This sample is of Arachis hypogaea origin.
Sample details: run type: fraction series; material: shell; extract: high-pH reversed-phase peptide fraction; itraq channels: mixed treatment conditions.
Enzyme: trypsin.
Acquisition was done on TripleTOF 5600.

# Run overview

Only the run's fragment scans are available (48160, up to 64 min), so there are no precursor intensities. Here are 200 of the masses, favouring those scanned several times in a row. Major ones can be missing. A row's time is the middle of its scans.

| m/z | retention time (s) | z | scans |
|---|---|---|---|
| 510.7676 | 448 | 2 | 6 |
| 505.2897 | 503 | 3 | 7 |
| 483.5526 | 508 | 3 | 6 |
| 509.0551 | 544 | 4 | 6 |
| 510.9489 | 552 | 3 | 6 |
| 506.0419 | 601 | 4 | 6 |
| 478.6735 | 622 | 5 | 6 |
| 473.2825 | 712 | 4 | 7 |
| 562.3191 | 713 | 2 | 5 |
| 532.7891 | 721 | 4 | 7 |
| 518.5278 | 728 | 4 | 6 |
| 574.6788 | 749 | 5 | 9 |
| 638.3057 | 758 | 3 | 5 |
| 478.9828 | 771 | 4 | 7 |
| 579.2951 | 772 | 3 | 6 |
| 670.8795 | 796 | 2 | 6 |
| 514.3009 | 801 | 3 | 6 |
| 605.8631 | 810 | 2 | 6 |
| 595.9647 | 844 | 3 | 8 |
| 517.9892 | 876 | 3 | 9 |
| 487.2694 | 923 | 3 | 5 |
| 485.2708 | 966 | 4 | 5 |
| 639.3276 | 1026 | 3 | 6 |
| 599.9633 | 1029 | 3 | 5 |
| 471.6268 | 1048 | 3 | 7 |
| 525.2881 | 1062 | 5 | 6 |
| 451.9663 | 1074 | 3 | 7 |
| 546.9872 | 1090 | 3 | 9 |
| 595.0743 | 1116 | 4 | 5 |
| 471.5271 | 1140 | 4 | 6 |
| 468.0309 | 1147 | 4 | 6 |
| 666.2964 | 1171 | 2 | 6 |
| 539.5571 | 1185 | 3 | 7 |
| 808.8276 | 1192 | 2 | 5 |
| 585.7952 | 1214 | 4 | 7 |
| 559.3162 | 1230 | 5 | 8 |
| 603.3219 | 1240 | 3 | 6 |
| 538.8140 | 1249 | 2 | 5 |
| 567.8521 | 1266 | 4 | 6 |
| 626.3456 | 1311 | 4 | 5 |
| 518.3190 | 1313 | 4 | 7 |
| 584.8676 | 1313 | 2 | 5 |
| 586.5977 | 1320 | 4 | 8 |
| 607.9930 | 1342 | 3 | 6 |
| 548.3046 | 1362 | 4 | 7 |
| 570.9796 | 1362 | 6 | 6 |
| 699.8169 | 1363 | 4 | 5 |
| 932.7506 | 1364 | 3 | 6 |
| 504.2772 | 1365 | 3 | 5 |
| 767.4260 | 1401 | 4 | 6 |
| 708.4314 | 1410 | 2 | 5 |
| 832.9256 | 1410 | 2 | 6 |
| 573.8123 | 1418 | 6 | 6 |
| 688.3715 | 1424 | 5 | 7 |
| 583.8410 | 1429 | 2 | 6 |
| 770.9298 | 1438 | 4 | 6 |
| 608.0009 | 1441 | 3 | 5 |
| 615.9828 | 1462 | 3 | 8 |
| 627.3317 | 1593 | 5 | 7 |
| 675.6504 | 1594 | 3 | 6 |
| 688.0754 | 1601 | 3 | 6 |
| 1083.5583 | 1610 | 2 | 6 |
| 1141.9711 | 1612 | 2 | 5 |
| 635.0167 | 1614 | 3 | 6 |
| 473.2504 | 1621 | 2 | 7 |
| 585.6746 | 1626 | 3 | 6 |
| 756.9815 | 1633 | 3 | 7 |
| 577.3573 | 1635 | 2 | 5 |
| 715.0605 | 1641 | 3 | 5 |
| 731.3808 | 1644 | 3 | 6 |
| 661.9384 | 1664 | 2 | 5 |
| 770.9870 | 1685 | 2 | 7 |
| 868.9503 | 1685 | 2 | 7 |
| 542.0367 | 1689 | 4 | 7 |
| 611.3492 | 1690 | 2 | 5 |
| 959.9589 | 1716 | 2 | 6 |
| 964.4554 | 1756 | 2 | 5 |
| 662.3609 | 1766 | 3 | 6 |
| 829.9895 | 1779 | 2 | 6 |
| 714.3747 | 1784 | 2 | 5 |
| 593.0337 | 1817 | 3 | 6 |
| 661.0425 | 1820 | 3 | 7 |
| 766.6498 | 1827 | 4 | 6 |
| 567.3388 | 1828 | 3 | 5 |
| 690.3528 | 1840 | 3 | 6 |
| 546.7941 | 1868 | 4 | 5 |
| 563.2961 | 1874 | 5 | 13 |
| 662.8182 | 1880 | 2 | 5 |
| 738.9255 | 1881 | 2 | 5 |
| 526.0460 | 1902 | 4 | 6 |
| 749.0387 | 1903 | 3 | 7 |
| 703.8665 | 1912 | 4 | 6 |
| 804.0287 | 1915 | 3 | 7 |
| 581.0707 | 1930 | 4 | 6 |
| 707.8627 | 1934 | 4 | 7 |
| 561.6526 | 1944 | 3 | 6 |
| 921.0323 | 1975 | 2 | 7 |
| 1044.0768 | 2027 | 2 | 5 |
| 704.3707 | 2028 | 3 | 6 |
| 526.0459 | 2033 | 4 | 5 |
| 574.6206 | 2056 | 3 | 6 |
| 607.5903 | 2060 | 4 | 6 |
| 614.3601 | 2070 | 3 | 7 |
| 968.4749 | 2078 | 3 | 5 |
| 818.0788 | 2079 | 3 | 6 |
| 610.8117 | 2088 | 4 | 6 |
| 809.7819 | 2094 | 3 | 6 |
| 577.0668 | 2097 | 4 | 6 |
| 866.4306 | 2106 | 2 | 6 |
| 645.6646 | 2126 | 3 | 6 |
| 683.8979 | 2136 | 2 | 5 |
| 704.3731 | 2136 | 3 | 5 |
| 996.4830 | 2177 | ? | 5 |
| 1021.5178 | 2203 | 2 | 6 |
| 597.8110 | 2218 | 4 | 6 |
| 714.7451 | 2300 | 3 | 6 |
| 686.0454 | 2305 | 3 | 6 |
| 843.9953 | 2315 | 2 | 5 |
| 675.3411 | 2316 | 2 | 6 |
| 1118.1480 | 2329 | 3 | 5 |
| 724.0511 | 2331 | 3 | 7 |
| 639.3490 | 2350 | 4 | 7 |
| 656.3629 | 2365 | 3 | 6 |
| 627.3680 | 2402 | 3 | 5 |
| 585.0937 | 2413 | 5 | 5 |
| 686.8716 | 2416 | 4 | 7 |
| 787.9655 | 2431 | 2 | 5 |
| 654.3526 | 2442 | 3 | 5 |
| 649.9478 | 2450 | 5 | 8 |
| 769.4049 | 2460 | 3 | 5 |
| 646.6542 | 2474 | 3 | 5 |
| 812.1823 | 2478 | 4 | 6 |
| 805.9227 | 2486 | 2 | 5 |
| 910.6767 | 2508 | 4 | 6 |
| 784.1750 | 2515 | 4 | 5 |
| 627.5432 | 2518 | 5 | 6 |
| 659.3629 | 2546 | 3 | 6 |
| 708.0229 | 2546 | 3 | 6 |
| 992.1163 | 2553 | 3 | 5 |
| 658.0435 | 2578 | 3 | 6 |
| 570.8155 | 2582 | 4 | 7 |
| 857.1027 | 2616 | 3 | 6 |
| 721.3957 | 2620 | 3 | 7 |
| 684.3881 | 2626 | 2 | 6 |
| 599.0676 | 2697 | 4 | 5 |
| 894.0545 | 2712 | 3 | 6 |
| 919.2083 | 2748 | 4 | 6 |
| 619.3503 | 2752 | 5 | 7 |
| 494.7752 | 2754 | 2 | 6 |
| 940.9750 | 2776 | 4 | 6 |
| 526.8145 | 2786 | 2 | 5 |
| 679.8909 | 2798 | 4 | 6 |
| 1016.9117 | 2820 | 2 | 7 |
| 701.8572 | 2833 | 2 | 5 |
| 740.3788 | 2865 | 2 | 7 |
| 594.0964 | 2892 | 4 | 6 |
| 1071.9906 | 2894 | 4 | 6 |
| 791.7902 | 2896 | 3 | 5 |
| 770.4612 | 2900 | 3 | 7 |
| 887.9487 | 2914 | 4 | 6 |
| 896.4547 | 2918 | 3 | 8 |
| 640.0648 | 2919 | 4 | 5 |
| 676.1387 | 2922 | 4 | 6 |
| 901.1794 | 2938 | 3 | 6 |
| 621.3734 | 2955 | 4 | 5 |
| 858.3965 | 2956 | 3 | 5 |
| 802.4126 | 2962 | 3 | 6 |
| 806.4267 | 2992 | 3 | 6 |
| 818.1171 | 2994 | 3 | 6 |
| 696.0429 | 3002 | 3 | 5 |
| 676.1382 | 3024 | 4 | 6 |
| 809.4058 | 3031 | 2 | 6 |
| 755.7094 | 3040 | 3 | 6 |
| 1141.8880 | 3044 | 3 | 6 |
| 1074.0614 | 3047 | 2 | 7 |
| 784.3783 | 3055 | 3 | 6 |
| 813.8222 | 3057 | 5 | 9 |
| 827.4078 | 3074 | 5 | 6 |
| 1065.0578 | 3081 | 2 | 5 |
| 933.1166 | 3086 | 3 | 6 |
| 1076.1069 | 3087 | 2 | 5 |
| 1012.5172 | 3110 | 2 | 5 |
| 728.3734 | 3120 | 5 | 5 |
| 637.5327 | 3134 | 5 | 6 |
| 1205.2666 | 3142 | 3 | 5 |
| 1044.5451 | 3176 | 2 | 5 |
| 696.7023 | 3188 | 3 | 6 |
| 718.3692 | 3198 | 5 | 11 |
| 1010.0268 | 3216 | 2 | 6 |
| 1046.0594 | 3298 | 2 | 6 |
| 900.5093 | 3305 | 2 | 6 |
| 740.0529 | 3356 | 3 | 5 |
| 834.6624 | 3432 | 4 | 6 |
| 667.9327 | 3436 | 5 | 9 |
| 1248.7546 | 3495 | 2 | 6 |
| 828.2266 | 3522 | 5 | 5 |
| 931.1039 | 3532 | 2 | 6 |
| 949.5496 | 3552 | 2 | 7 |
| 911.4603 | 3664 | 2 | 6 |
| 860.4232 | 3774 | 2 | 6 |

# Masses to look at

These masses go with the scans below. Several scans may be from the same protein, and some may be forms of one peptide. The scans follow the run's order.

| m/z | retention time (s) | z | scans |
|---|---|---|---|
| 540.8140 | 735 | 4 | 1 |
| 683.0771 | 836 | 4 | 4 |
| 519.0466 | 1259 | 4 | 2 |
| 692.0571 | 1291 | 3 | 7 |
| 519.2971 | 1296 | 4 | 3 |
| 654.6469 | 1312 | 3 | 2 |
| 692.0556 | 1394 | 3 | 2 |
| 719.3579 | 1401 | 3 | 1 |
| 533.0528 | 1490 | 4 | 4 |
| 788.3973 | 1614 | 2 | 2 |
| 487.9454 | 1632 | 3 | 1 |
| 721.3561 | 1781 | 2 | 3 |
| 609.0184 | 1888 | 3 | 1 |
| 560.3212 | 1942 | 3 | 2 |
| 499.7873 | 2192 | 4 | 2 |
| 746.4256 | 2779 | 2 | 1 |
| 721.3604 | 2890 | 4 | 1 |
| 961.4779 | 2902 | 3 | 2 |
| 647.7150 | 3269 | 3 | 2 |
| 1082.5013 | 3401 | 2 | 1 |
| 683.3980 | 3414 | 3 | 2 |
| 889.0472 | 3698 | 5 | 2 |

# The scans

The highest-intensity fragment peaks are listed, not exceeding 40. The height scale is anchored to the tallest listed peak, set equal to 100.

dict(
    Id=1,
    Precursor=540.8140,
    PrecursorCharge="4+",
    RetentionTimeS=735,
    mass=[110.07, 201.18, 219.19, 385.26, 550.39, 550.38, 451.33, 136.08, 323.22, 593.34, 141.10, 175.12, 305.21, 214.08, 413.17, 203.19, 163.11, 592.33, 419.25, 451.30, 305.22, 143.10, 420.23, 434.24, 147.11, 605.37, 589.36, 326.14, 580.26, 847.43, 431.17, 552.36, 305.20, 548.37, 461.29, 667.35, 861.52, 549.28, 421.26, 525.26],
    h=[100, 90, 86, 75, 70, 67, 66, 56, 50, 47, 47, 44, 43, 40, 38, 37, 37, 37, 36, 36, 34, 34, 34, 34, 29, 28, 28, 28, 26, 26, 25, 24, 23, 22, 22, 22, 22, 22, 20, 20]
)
Proposed sequence: no confident match

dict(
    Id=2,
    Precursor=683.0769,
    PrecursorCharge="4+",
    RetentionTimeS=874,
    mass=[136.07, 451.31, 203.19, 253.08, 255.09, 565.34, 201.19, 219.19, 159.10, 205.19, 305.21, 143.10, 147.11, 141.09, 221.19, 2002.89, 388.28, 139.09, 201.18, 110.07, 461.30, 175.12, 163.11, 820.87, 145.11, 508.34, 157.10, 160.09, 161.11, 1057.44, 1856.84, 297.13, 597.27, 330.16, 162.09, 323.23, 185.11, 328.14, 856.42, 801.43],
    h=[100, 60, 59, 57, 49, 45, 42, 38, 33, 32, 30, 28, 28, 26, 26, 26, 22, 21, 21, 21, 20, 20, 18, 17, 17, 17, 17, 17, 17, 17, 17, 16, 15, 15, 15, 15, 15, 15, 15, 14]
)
Proposed sequence: no reliable match

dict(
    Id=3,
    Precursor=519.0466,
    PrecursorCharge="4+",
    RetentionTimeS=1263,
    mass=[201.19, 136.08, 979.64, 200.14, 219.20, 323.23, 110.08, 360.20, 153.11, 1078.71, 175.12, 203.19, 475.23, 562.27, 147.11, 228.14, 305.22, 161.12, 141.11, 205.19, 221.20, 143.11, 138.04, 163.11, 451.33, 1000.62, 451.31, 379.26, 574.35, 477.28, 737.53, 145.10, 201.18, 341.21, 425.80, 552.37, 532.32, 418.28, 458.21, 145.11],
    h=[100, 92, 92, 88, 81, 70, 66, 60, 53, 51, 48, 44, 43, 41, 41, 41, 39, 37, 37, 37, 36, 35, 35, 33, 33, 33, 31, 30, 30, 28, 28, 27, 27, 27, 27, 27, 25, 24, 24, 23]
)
Proposed sequence: (+304.21)-K(+304.21)LEVIASYSNGQR
Reliability: good
From: Legume lectin domain-containing protein (Ahy_B09g098981, A0A444XSK8)
Assignments: 136.08 Imm-Y, 979.64 b3, 360.20 y3, 1078.71 b4, 175.12 y1, 305.22 tag ion, 425.80 b2 2+

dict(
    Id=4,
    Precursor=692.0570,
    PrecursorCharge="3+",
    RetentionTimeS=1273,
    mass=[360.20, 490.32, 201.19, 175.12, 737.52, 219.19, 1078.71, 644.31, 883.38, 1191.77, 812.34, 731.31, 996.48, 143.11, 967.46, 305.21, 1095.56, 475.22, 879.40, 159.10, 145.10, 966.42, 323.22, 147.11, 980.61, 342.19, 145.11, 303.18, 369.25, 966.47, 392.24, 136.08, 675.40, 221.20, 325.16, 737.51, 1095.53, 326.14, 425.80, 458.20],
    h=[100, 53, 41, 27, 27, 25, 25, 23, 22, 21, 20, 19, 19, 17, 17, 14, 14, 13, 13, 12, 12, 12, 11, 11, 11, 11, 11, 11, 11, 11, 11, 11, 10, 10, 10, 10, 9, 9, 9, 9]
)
Relative to scan 3, this peptide measures about 0.99 Da heavier. Shared peaks include that scan's b2 2+, b4, y1 and y3.
Proposed sequence: (+304.21)-K(+304.21)LEVIASYSN(+0.98)GQR
Reliability: firm
From: Legume lectin domain-containing protein (Ahy_B09g098981, A0A444XSK8)
Assignments: 360.20 y3, 490.32 b3 2+, 175.12 y1, 1078.71 b4, 883.38 y8, 1191.77 b5, 812.34 y7, 996.48 y9, 305.21 tag ion, 475.22 y4, 303.18 y2, 136.08 Imm-Y, 737.51 b1, 1095.53 y10, 425.80 b2 2+, 458.20 y4-NH3

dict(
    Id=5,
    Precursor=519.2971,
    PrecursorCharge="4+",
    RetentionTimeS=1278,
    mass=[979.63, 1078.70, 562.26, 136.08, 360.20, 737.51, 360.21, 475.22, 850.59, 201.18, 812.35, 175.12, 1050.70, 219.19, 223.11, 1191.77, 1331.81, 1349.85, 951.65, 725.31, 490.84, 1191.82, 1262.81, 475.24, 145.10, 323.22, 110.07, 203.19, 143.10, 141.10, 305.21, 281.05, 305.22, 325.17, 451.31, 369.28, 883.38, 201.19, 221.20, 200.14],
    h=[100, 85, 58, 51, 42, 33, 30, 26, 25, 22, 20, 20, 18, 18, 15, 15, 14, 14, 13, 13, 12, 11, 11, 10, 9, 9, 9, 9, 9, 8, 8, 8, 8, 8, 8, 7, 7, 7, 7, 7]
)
Same neutral mass as scan 4, at another charge and at about the same time. Shared peaks include that scan's b1, b4, b5, y1, y3, y4, y7 and y8.
Proposed sequence: (+304.21)-K(+304.21)LEVIASYSN(+0.98)GQR
Reliability: firm
From: Legume lectin domain-containing protein (Ahy_B09g098981, A0A444XSK8)
Assignments: 979.63 b3, 1078.70 b4, 562.26 y5, 136.08 Imm-Y, 360.20 y3, 737.51 b1, 475.22 y4, 850.59 b2, 812.35 y7, 175.12 y1, 1050.70 a4, 1191.77 b5, 1349.85 b7, 951.65 a3, 725.31 y6, 1262.81 b6, 305.21 tag ion, 883.38 y8

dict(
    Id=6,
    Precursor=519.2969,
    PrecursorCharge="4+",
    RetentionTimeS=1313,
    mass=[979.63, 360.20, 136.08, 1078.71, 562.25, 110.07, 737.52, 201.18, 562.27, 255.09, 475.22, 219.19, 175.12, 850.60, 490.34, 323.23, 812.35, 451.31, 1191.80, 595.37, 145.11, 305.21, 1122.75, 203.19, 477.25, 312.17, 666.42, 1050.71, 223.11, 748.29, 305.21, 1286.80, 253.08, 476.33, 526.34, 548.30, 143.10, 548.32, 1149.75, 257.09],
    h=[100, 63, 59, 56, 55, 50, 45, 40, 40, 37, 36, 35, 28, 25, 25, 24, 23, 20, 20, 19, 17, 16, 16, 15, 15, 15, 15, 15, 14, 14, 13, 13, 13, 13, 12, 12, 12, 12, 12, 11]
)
Same precursor as scan 5. Recurring here: scan 5's b2, b3, b4, y1, y3, y4, y5 and y7.
Proposed sequence: (+304.21)-K(+304.21)LEVIASYSN(+0.98)GQR
Reliability: firm
From: Legume lectin domain-containing protein (Ahy_B09g098981, A0A444XSK8)
Assignments: 979.63 b3, 360.20 y3, 136.08 Imm-Y, 1078.71 b4, 562.25 y5, 737.52 b1, 475.22 y4, 175.12 y1, 850.60 b2, 812.35 y7, 1191.80 b5, 666.42 b7-H2O 2+, 1050.71 a4, 305.21 tag ion

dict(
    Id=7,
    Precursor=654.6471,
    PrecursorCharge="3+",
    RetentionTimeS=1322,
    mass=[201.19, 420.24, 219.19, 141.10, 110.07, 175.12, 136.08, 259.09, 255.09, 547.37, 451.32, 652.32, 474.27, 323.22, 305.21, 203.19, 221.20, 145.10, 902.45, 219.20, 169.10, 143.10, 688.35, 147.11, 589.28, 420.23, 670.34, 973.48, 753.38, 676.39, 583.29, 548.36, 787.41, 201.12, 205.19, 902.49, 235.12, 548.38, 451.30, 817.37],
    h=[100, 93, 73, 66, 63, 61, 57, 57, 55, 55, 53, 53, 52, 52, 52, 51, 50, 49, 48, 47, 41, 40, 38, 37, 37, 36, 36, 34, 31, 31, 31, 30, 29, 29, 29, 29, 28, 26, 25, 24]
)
Proposed sequence: (+304.21)-DYSM(+15.99)ATADVVDAEVR
Reliability: firm
From: Uncharacterized protein (Ahy_B06g079784, A0A444YG83)
Assignments: 420.24 b1, 175.12 y1, 136.08 Imm-Y, 652.32 b3-H2O, 474.27 y4, 305.21 tag ion, 902.45 y8, 688.35 y6, 589.28 y5, 670.34 b3, 973.48 y9, 817.37 b4

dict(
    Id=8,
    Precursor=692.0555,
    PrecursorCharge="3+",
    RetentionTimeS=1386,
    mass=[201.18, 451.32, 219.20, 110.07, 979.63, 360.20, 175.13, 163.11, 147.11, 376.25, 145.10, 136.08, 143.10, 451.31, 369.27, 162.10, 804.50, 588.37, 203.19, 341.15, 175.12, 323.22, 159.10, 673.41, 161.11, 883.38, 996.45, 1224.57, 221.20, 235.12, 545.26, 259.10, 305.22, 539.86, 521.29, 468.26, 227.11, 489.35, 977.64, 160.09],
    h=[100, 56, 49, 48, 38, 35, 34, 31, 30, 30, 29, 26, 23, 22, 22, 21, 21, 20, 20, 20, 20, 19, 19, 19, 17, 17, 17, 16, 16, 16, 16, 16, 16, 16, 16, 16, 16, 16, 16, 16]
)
The same precursor as scan 4, but 2 min later. The peaks in common include that scan's y1, y3 and y8.
Proposed sequence: (+304.21)-K(+304.21)LEVIASYSN(+0.98)GQR
Reliability: good
From: Legume lectin domain-containing protein (Ahy_B09g098981, A0A444XSK8)
Assignments: 979.63 b3, 360.20 y3, 136.08 Imm-Y, 369.27 b1 2+, 175.12 y1, 883.38 y8, 1224.57 y11, 539.86 b4 2+

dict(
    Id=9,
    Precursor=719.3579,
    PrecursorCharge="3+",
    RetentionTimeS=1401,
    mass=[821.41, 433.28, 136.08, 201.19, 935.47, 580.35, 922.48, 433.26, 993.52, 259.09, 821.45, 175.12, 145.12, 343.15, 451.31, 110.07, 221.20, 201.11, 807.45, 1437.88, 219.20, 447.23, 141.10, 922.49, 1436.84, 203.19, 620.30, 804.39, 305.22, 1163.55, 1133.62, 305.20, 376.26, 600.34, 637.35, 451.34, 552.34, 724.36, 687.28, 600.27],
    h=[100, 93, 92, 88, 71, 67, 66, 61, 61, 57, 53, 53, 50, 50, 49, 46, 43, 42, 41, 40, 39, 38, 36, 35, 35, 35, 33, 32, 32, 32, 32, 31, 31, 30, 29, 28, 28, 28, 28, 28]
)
Proposed sequence: (+304.21)-QFLNDAPMNPSPTTYR
Reliability: firm
From: Pentatricopeptide repeat-containing protein (Ahy_A08g038007, A0A445BSL7)
Assignments: 821.41 y7, 433.28 b1, 136.08 Imm-Y, 935.47 y8, 580.35 b2, 993.52 b6, 175.12 y1, 807.45 b4, 922.49 b5, 620.30 y5-NH3, 804.39 y7-NH3, 1163.55 y10, 552.34 a2, 724.36 y6

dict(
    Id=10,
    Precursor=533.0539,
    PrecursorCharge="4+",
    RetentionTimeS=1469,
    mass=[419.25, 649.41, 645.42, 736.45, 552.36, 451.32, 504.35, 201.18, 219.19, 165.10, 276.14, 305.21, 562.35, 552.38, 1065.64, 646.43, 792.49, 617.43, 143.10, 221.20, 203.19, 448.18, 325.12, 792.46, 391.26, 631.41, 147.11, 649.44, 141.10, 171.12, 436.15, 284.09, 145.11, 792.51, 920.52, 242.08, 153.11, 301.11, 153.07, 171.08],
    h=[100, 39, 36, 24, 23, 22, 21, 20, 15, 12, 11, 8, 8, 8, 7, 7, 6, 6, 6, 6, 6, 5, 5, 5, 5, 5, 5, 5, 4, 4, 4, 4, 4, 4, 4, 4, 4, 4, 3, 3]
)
Proposed sequence: (+304.21)-NLIFQGDSTISPTK(+304.21)
Reliability: firm
From: Legume lectin domain-containing protein (Ahy_B09g098981, A0A444XSK8)
Assignments: 419.25 b1, 649.41 y3, 645.42 b3, 736.45 y4, 552.36 y2, 504.35 a2, 305.21 tag ion, 792.49 b4, 617.43 a3, 448.18 internal FQGD, 391.26 a1, 301.11 internal QGD

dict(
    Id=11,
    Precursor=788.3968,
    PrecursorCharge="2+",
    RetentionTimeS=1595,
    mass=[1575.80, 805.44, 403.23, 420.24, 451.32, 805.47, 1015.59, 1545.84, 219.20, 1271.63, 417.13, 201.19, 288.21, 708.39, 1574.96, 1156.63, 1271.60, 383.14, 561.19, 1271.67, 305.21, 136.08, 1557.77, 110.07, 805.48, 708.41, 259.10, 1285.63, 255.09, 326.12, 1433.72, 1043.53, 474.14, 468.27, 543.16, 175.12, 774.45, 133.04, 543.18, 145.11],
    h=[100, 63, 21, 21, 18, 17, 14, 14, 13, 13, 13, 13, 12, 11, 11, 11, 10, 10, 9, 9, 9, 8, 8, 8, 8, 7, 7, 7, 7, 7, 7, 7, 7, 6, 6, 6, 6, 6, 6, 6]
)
Proposed sequence: (+304.21)-DLELLMMHNR
Reliability: tentative
Lower-ranked matches: (+304.21)-DLEVENGGDAPR [speculative]
From: 60S ribosomal protein L32-1 (Ahy_B03g061723, A0A445AAX9), if the peptide is right
Assignments, taking the likeliest candidate: 420.24 b1, 305.21 tag ion, 110.07 Imm-H, 1043.53 y8

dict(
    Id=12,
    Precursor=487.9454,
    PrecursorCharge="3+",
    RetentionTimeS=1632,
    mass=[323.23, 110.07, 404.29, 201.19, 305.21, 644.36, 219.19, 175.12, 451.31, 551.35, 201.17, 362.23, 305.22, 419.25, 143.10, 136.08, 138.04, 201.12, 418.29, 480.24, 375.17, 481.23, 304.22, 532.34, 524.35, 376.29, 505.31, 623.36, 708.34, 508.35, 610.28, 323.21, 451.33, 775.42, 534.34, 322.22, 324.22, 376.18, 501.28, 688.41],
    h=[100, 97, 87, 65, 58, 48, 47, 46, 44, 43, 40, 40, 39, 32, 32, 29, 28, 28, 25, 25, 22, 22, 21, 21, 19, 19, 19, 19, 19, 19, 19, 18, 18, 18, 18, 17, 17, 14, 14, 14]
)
Proposed sequence: no reliable match

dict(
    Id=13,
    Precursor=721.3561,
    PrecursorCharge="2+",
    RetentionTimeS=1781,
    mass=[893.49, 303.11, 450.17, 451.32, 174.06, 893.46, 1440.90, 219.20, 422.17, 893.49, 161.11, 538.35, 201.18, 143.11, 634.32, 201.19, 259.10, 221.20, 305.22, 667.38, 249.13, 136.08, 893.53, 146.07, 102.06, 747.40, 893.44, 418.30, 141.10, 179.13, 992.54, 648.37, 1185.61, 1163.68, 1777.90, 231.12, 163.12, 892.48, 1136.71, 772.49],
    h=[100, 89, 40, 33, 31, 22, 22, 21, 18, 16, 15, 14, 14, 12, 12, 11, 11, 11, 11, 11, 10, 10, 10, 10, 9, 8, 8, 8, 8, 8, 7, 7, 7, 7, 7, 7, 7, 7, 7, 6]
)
Proposed sequence: (+42.01)-MEFVPEESK(+304.21)
Reliability: firm
From: Proteasome assembly chaperone 2 (Ahy_A03g016597, A0A445E3T1)
Assignments: 303.11 b2, 450.17 b3, 451.32 y1, 422.17 a3, 893.49 y5, 538.35 y2, 667.38 y3

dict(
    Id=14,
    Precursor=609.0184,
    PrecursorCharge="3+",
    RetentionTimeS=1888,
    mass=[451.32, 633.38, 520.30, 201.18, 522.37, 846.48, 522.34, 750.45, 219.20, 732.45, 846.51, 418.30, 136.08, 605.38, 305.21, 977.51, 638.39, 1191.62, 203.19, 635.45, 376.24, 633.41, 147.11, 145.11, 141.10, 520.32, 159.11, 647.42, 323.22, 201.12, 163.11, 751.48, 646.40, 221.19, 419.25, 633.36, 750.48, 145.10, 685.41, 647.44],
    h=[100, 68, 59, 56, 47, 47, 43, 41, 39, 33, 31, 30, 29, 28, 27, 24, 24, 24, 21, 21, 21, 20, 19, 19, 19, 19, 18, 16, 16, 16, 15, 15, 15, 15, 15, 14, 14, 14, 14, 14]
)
Proposed sequence: (+304.21)-AVYLPYESFK(+304.21)
Reliability: good
From: Conserved oligomeric Golgi complex subunit 7 (Ahy_B03g067537, A0A445A727)
Assignments: 451.32 y1, 136.08 Imm-Y, 305.21 tag ion, 977.51 y5, 638.39 b3, 685.41 y3

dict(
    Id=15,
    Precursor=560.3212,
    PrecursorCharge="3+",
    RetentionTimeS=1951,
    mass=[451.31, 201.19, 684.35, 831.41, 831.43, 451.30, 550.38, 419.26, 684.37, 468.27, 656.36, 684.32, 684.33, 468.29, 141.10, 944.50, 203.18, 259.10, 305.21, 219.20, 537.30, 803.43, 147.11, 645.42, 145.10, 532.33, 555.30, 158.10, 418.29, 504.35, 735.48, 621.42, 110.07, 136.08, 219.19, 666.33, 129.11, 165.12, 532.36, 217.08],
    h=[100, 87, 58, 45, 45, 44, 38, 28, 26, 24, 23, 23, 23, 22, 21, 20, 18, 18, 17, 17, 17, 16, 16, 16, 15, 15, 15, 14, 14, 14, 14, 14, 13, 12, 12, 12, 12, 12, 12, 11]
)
Proposed sequence: (+304.21)-YSEFLNAVK(+304.21)
Reliability: firm
From: a variant or close relative of Uncharacterized protein (Ahy_B06g079784, A0A444YG83)
Assignments: 451.31 y1, 684.35 b3, 831.41 b4, 550.38 y2, 468.27 b1, 656.36 a3, 944.50 b5, 305.21 tag ion, 537.30 b2-H2O, 555.30 b2, 621.42 y3, 666.33 b3-H2O

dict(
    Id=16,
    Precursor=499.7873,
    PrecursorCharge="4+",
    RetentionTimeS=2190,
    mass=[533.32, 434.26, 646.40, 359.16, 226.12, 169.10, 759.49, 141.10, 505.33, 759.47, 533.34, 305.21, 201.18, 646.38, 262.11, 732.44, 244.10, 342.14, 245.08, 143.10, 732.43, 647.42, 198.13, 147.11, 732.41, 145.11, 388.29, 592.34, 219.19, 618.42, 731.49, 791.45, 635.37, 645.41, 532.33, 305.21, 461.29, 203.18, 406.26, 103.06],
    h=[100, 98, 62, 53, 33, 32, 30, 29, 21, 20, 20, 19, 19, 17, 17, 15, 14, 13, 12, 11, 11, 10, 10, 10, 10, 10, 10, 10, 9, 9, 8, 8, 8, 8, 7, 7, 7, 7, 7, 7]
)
Proposed sequence: (+304.21)-EVLLFPAMK(+304.21)PQD
Reliability: firm
From: Lysine--tRNA ligase (Ahy_A01g001534, A0A445ENV4)
Assignments: 533.32 b2, 434.26 b1, 646.40 b3, 359.16 y3, 759.49 b4, 505.33 a2, 262.11 y2, 732.44 internal PAMK(+304.21), 244.10 y2-H2O, 245.08 y2-NH3, 732.41 y10 2+, 618.42 a3, 791.45 y4, 305.21 tag ion, 406.26 a1

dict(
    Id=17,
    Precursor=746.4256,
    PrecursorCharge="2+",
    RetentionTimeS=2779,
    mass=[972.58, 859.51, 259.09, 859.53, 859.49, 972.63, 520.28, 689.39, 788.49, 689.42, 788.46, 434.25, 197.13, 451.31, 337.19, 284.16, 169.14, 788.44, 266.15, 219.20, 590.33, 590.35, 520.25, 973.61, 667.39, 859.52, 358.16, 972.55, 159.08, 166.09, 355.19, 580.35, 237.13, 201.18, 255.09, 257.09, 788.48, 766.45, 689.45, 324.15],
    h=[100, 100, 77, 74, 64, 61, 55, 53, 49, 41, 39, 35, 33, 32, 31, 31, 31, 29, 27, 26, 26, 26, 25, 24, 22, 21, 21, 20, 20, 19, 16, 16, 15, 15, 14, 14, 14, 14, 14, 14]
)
Proposed sequence: (+304.21)-EVGVVAIPVSAF
Reliability: firm
From: Aminotransferase class I/classII large domain-containing protein (Ahy_A08g038286, A0A445BT26)
Assignments: 972.58 b7, 520.28 y5, 788.49 b5, 689.42 b4, 434.25 b1, 284.16 internal PVS, 266.15 internal PVS-H2O, 590.35 b3, 859.52 b6, 166.09 y1, 237.13 y2, 324.15 y3

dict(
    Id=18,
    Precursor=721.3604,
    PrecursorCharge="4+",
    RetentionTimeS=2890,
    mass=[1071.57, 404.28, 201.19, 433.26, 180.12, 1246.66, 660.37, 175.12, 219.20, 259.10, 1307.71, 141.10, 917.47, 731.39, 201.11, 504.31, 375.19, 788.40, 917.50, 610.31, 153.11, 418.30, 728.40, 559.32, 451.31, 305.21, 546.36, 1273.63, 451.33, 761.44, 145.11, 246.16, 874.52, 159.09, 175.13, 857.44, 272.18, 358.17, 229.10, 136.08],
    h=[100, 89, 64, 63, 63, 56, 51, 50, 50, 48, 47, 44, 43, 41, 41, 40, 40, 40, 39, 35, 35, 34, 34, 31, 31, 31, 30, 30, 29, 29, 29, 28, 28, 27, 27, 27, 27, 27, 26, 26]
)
Proposed sequence: (+304.21)-QAHSFLTFANSTPMQWATAEALR
Reliability: firm
From: Aminotransferase class I/classII large domain-containing protein (Ahy_A08g038286, A0A445BT26)
Assignments: 1071.57 b7-H2O, 433.26 b1, 180.12 y3 2+, 660.37 y6, 175.12 y1, 1307.71 b9, 917.47 y8, 731.39 y7, 504.31 b2, 788.40 y14 2+, 728.40 b4, 559.32 y5, 305.21 tag ion, 1273.63 y11, 159.09 Imm-W, 229.10 internal PM

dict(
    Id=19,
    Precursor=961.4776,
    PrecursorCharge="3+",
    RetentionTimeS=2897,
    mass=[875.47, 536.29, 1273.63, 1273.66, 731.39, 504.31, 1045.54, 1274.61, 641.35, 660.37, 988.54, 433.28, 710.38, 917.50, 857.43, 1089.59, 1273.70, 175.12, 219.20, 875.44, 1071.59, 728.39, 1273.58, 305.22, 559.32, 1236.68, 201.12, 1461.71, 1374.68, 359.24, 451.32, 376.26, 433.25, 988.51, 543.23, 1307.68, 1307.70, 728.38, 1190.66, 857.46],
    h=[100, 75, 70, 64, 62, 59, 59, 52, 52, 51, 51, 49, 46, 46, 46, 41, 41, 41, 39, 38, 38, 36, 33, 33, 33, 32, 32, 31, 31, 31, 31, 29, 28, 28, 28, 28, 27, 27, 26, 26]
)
The same neutral mass as scan 18, in a different charge state and at about the same time. Recurring here: scan 18's b1, b2, b4, b9, y1, y5, y6 and y11.
Proposed sequence: (+304.21)-QAHSFLTFANSTPMQWATAEALR
Reliability: firm
From: Aminotransferase class I/classII large domain-containing protein (Ahy_A08g038286, A0A445BT26)
Assignments: 875.47 b5, 536.29 b7-H2O 2+, 1273.63 y11, 504.31 b2, 1045.54 y9, 660.37 y6, 988.54 b6, 433.28 b1, 710.38 b4-H2O, 917.50 y8, 1089.59 b7, 175.12 y1, 1071.59 b7-H2O, 728.39 b4, 559.32 y5, 1236.68 b8, 1461.71 y13, 1374.68 y12, 359.24 y3, 1307.70 b9, 857.46 b5-H2O

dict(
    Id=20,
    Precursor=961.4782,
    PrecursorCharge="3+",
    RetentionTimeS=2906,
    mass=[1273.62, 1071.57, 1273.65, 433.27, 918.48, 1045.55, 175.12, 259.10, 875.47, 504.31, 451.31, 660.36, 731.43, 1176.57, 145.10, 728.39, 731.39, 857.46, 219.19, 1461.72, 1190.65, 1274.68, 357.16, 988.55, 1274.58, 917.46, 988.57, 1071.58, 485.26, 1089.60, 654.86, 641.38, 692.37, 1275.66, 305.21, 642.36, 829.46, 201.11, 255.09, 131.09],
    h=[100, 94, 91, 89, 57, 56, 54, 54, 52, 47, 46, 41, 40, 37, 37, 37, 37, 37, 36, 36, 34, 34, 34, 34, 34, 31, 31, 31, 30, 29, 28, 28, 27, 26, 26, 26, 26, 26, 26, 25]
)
The same neutral mass as scan 18, in a different charge state and at about the same time. The peaks in common include that scan's b1, b2, b4, y6 and y11.
Proposed sequence: (+304.21)-QAHSFLTFANSTPMQWATAEALR
Reliability: firm
From: Aminotransferase class I/classII large domain-containing protein (Ahy_A08g038286, A0A445BT26)
Assignments: 1273.65 y11, 433.27 b1, 1045.55 y9, 875.47 b5, 504.31 b2, 660.36 y6, 1176.57 y10, 728.39 b4, 857.46 b5-H2O, 1461.72 y13, 357.16 internal PMQ, 988.55 b6, 1071.58 b7-H2O, 1089.60 b7, 305.21 tag ion, 642.36 y6-H2O

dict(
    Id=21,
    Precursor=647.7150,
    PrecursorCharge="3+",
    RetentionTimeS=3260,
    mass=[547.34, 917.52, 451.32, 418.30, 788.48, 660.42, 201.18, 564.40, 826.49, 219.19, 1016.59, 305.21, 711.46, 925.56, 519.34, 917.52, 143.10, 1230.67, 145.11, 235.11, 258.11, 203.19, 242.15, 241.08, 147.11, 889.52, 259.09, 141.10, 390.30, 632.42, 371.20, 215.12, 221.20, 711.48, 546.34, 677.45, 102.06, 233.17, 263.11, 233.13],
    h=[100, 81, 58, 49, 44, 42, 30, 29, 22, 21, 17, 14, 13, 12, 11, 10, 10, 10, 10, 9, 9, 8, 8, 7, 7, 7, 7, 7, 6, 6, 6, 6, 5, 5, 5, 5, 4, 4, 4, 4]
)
Proposed sequence: (+304.21)-LELQEVVDFLK(+304.21)
Reliability: firm
From: Uncharacterized protein (Ahy_B06g079784, A0A444YG83)
Assignments: 547.34 b2, 451.32 y1, 418.30 b1, 788.48 b4, 660.42 b3, 564.40 y2, 826.49 y4, 1016.59 b6, 305.21 tag ion, 711.46 y3, 925.56 y5, 519.34 a2, 917.52 b5, 1230.67 b8, 390.30 a1, 632.42 a3

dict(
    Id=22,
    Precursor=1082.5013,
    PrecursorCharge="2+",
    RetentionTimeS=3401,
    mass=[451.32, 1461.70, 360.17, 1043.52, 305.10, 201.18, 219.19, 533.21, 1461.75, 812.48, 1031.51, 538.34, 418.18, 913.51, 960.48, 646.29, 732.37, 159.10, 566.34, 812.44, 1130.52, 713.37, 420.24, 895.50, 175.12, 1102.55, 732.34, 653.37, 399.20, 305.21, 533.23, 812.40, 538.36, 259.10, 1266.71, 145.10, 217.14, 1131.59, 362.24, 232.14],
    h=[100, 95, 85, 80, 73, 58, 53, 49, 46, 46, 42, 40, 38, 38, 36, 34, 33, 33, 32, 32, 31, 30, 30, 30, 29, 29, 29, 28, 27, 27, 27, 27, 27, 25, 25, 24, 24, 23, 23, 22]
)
Proposed sequence: (+42.01)-MMLDLGPFSSENFDSK(+304.21)
Reliability: firm
From: Conserved oligomeric Golgi complex subunit 7 (Ahy_B03g067537, A0A445A727)
Assignments: 451.32 y1, 1461.70 y10, 1043.52 y6, 305.10 b2, 533.21 b4, 538.34 y2, 418.18 b3, 646.29 b5, 653.37 y3, 305.21 tag ion

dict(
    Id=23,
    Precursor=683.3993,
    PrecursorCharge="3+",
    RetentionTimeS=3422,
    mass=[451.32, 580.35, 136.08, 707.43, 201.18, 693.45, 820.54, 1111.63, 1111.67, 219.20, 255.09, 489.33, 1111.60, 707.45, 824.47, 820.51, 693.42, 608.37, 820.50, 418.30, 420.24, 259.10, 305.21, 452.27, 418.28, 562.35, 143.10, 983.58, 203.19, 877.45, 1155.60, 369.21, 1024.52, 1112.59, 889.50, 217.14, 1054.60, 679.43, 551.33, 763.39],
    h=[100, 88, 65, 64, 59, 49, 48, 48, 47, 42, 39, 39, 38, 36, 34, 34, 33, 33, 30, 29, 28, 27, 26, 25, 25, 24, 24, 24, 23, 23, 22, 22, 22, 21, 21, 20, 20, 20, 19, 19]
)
Proposed sequence: (+304.21)-FVGVLYAGLMIEK(+304.21)
Reliability: firm
From: Phosphoribosylamine--glycine ligase (Ahy_A02g005670, A0A445E7J0)
Assignments: 451.32 y1, 580.35 y2, 136.08 Imm-Y, 707.43 b4, 693.45 y3, 1111.63 b8, 824.47 y4, 820.51 b5, 608.37 b3, 305.21 tag ion, 562.35 y2-H2O, 983.58 b6, 1054.60 b7

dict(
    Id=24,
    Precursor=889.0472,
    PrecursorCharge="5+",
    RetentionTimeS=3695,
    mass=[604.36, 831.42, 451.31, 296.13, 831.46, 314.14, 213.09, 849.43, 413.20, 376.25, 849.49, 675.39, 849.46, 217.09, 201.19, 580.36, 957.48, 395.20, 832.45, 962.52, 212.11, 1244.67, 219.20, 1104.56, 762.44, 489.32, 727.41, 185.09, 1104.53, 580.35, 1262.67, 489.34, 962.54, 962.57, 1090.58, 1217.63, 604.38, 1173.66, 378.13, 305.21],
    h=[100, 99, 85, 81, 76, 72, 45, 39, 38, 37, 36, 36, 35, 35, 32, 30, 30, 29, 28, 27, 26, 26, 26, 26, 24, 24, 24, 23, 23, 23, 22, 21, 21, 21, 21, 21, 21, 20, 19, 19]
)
Proposed sequence: (+304.21)-ALDASSIQTASTTELDAVSAFSEIVPDTVIFDDFEK(+304.21)
Reliability: good
From: transaldolase (Ahy_B01g053827, A0A445ASR2)
Assignments: 604.36 b3, 451.31 y1, 831.46 b6-H2O, 413.20 internal VPDT, 376.25 b1, 675.39 b4, 849.46 b6, 580.36 y2, 957.48 y5, 1244.67 b10-H2O, 1104.56 y6, 762.44 b5, 727.41 y3, 1262.67 b10, 962.54 b7, 1217.63 y7, 1173.66 b9-H2O, 378.13 internal FDD, 305.21 tag ion

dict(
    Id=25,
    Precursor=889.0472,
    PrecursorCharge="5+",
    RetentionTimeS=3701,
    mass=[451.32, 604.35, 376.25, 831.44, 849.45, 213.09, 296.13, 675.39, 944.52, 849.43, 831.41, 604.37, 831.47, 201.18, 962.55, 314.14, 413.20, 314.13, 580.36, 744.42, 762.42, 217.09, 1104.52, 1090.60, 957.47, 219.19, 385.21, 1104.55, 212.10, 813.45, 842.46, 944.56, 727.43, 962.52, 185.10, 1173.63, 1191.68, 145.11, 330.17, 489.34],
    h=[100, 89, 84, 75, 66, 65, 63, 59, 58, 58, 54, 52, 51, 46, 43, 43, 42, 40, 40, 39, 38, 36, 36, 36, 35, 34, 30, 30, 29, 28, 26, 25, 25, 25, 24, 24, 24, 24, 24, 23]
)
Same precursor as scan 24 and at about the same time. Recurring here: that scan's b3, b4, b6, b7, y1, y2, y5 and y6.
Proposed sequence: (+304.21)-ALDASSIQTASTTELDAVSAFSEIVPDTVIFDDFEK(+304.21)
Reliability: good
From: transaldolase (Ahy_B01g053827, A0A445ASR2)
Assignments: 451.32 y1, 376.25 b1, 831.44 b6-H2O, 849.45 b6, 675.39 b4, 944.52 b7-H2O, 604.37 b3, 962.55 b7, 413.20 internal VPDT, 314.13 internal PDT, 580.36 y2, 744.42 b5-H2O, 762.42 b5, 1090.60 b8, 957.47 y5, 1104.55 y6, 842.46 y4, 727.43 y3, 1173.63 b9-H2O, 489.34 b2

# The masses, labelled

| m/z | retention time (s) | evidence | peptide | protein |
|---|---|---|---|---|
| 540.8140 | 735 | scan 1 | no label | - |
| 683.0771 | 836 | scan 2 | no label | - |
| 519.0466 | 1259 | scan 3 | (+304.21)-K(+304.21)LEVIASYSNGQR | Legume lectin domain-containing protein (A0A444XSK8) |
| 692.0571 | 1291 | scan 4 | (+304.21)-K(+304.21)LEVIASYSN(+0.98)GQR | Legume lectin domain-containing protein (A0A444XSK8) |
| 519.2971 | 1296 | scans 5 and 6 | (+304.21)-K(+304.21)LEVIASYSN(+0.98)GQR | Legume lectin domain-containing protein (A0A444XSK8) |
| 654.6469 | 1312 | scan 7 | (+304.21)-DYSM(+15.99)ATADVVDAEVR | Uncharacterized protein (A0A444YG83) |
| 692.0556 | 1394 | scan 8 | (+304.21)-K(+304.21)LEVIASYSN(+0.98)GQR | Legume lectin domain-containing protein (A0A444XSK8) |
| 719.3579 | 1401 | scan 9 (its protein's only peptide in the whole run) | (+304.21)-QFLNDAPMNPSPTTYR | Pentatricopeptide repeat-containing protein (A0A445BSL7) (rests on one peptide) |
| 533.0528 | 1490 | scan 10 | (+304.21)-NLIFQGDSTISPTK(+304.21) | Legume lectin domain-containing protein (A0A444XSK8) |
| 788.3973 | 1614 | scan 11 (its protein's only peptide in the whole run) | (+304.21)-DLELLMMHNR (uncertain) | 60S ribosomal protein L32-1 (A0A445AAX9), if the peptide is right (rests on one peptide) |
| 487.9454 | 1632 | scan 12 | no label | - |
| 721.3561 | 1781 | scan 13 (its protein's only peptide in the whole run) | (+42.01)-MEFVPEESK(+304.21) | Proteasome assembly chaperone 2 (A0A445E3T1) (rests on one peptide) |
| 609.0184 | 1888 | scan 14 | (+304.21)-AVYLPYESFK(+304.21) | Conserved oligomeric Golgi complex subunit 7 (A0A445A727) |
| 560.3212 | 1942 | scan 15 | (+304.21)-YSEFLNAVK(+304.21) | a variant or close relative of Uncharacterized protein (A0A444YG83) |
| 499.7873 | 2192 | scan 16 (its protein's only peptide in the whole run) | (+304.21)-EVLLFPAMK(+304.21)PQD | Lysine--tRNA ligase (A0A445ENV4) (rests on one peptide) |
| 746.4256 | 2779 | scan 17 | (+304.21)-EVGVVAIPVSAF | Aminotransferase class I/classII large domain-containing protein (A0A445BT26) |
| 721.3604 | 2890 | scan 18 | (+304.21)-QAHSFLTFANSTPMQWATAEALR | Aminotransferase class I/classII large domain-containing protein (A0A445BT26) |
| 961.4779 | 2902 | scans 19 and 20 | (+304.21)-QAHSFLTFANSTPMQWATAEALR | Aminotransferase class I/classII large domain-containing protein (A0A445BT26) |
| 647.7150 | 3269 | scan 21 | (+304.21)-LELQEVVDFLK(+304.21) | Uncharacterized protein (A0A444YG83) |
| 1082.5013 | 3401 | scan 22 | (+42.01)-MMLDLGPFSSENFDSK(+304.21) | Conserved oligomeric Golgi complex subunit 7 (A0A445A727) |
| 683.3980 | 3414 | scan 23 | (+304.21)-FVGVLYAGLMIEK(+304.21) | Phosphoribosylamine--glycine ligase (A0A445E7J0) |
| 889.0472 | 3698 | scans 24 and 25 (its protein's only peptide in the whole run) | (+304.21)-ALDASSIQTASTTELDAVSAFSEIVPDTVIFDDFEK(+304.21) | transaldolase (A0A445ASR2) (rests on one peptide) |

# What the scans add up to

- Scans 3, 4, 5, 6, 8 and 10: 2 peptides of Legume lectin domain-containing protein (Ahy_B09g098981, A0A444XSK8). These scans cover residues 49-62 and 212-224 of its 275 residues.
- Scans 7, 15 and 21: 3 peptides of Uncharacterized protein (Ahy_B06g079784, A0A444YG83) or of its close relatives.
- Scans 14 and 22: 2 peptides of Conserved oligomeric Golgi complex subunit 7 (Ahy_B03g067537, A0A445A727). These scans cover residues 1-16 and 397-406 of its 832 residues.
- Scans 17, 18, 19 and 20: 2 peptides of Aminotransferase class I/classII large domain-containing protein (Ahy_A08g038286, A0A445BT26). These scans cover residues 323-345 and 407-418 of its 453 residues.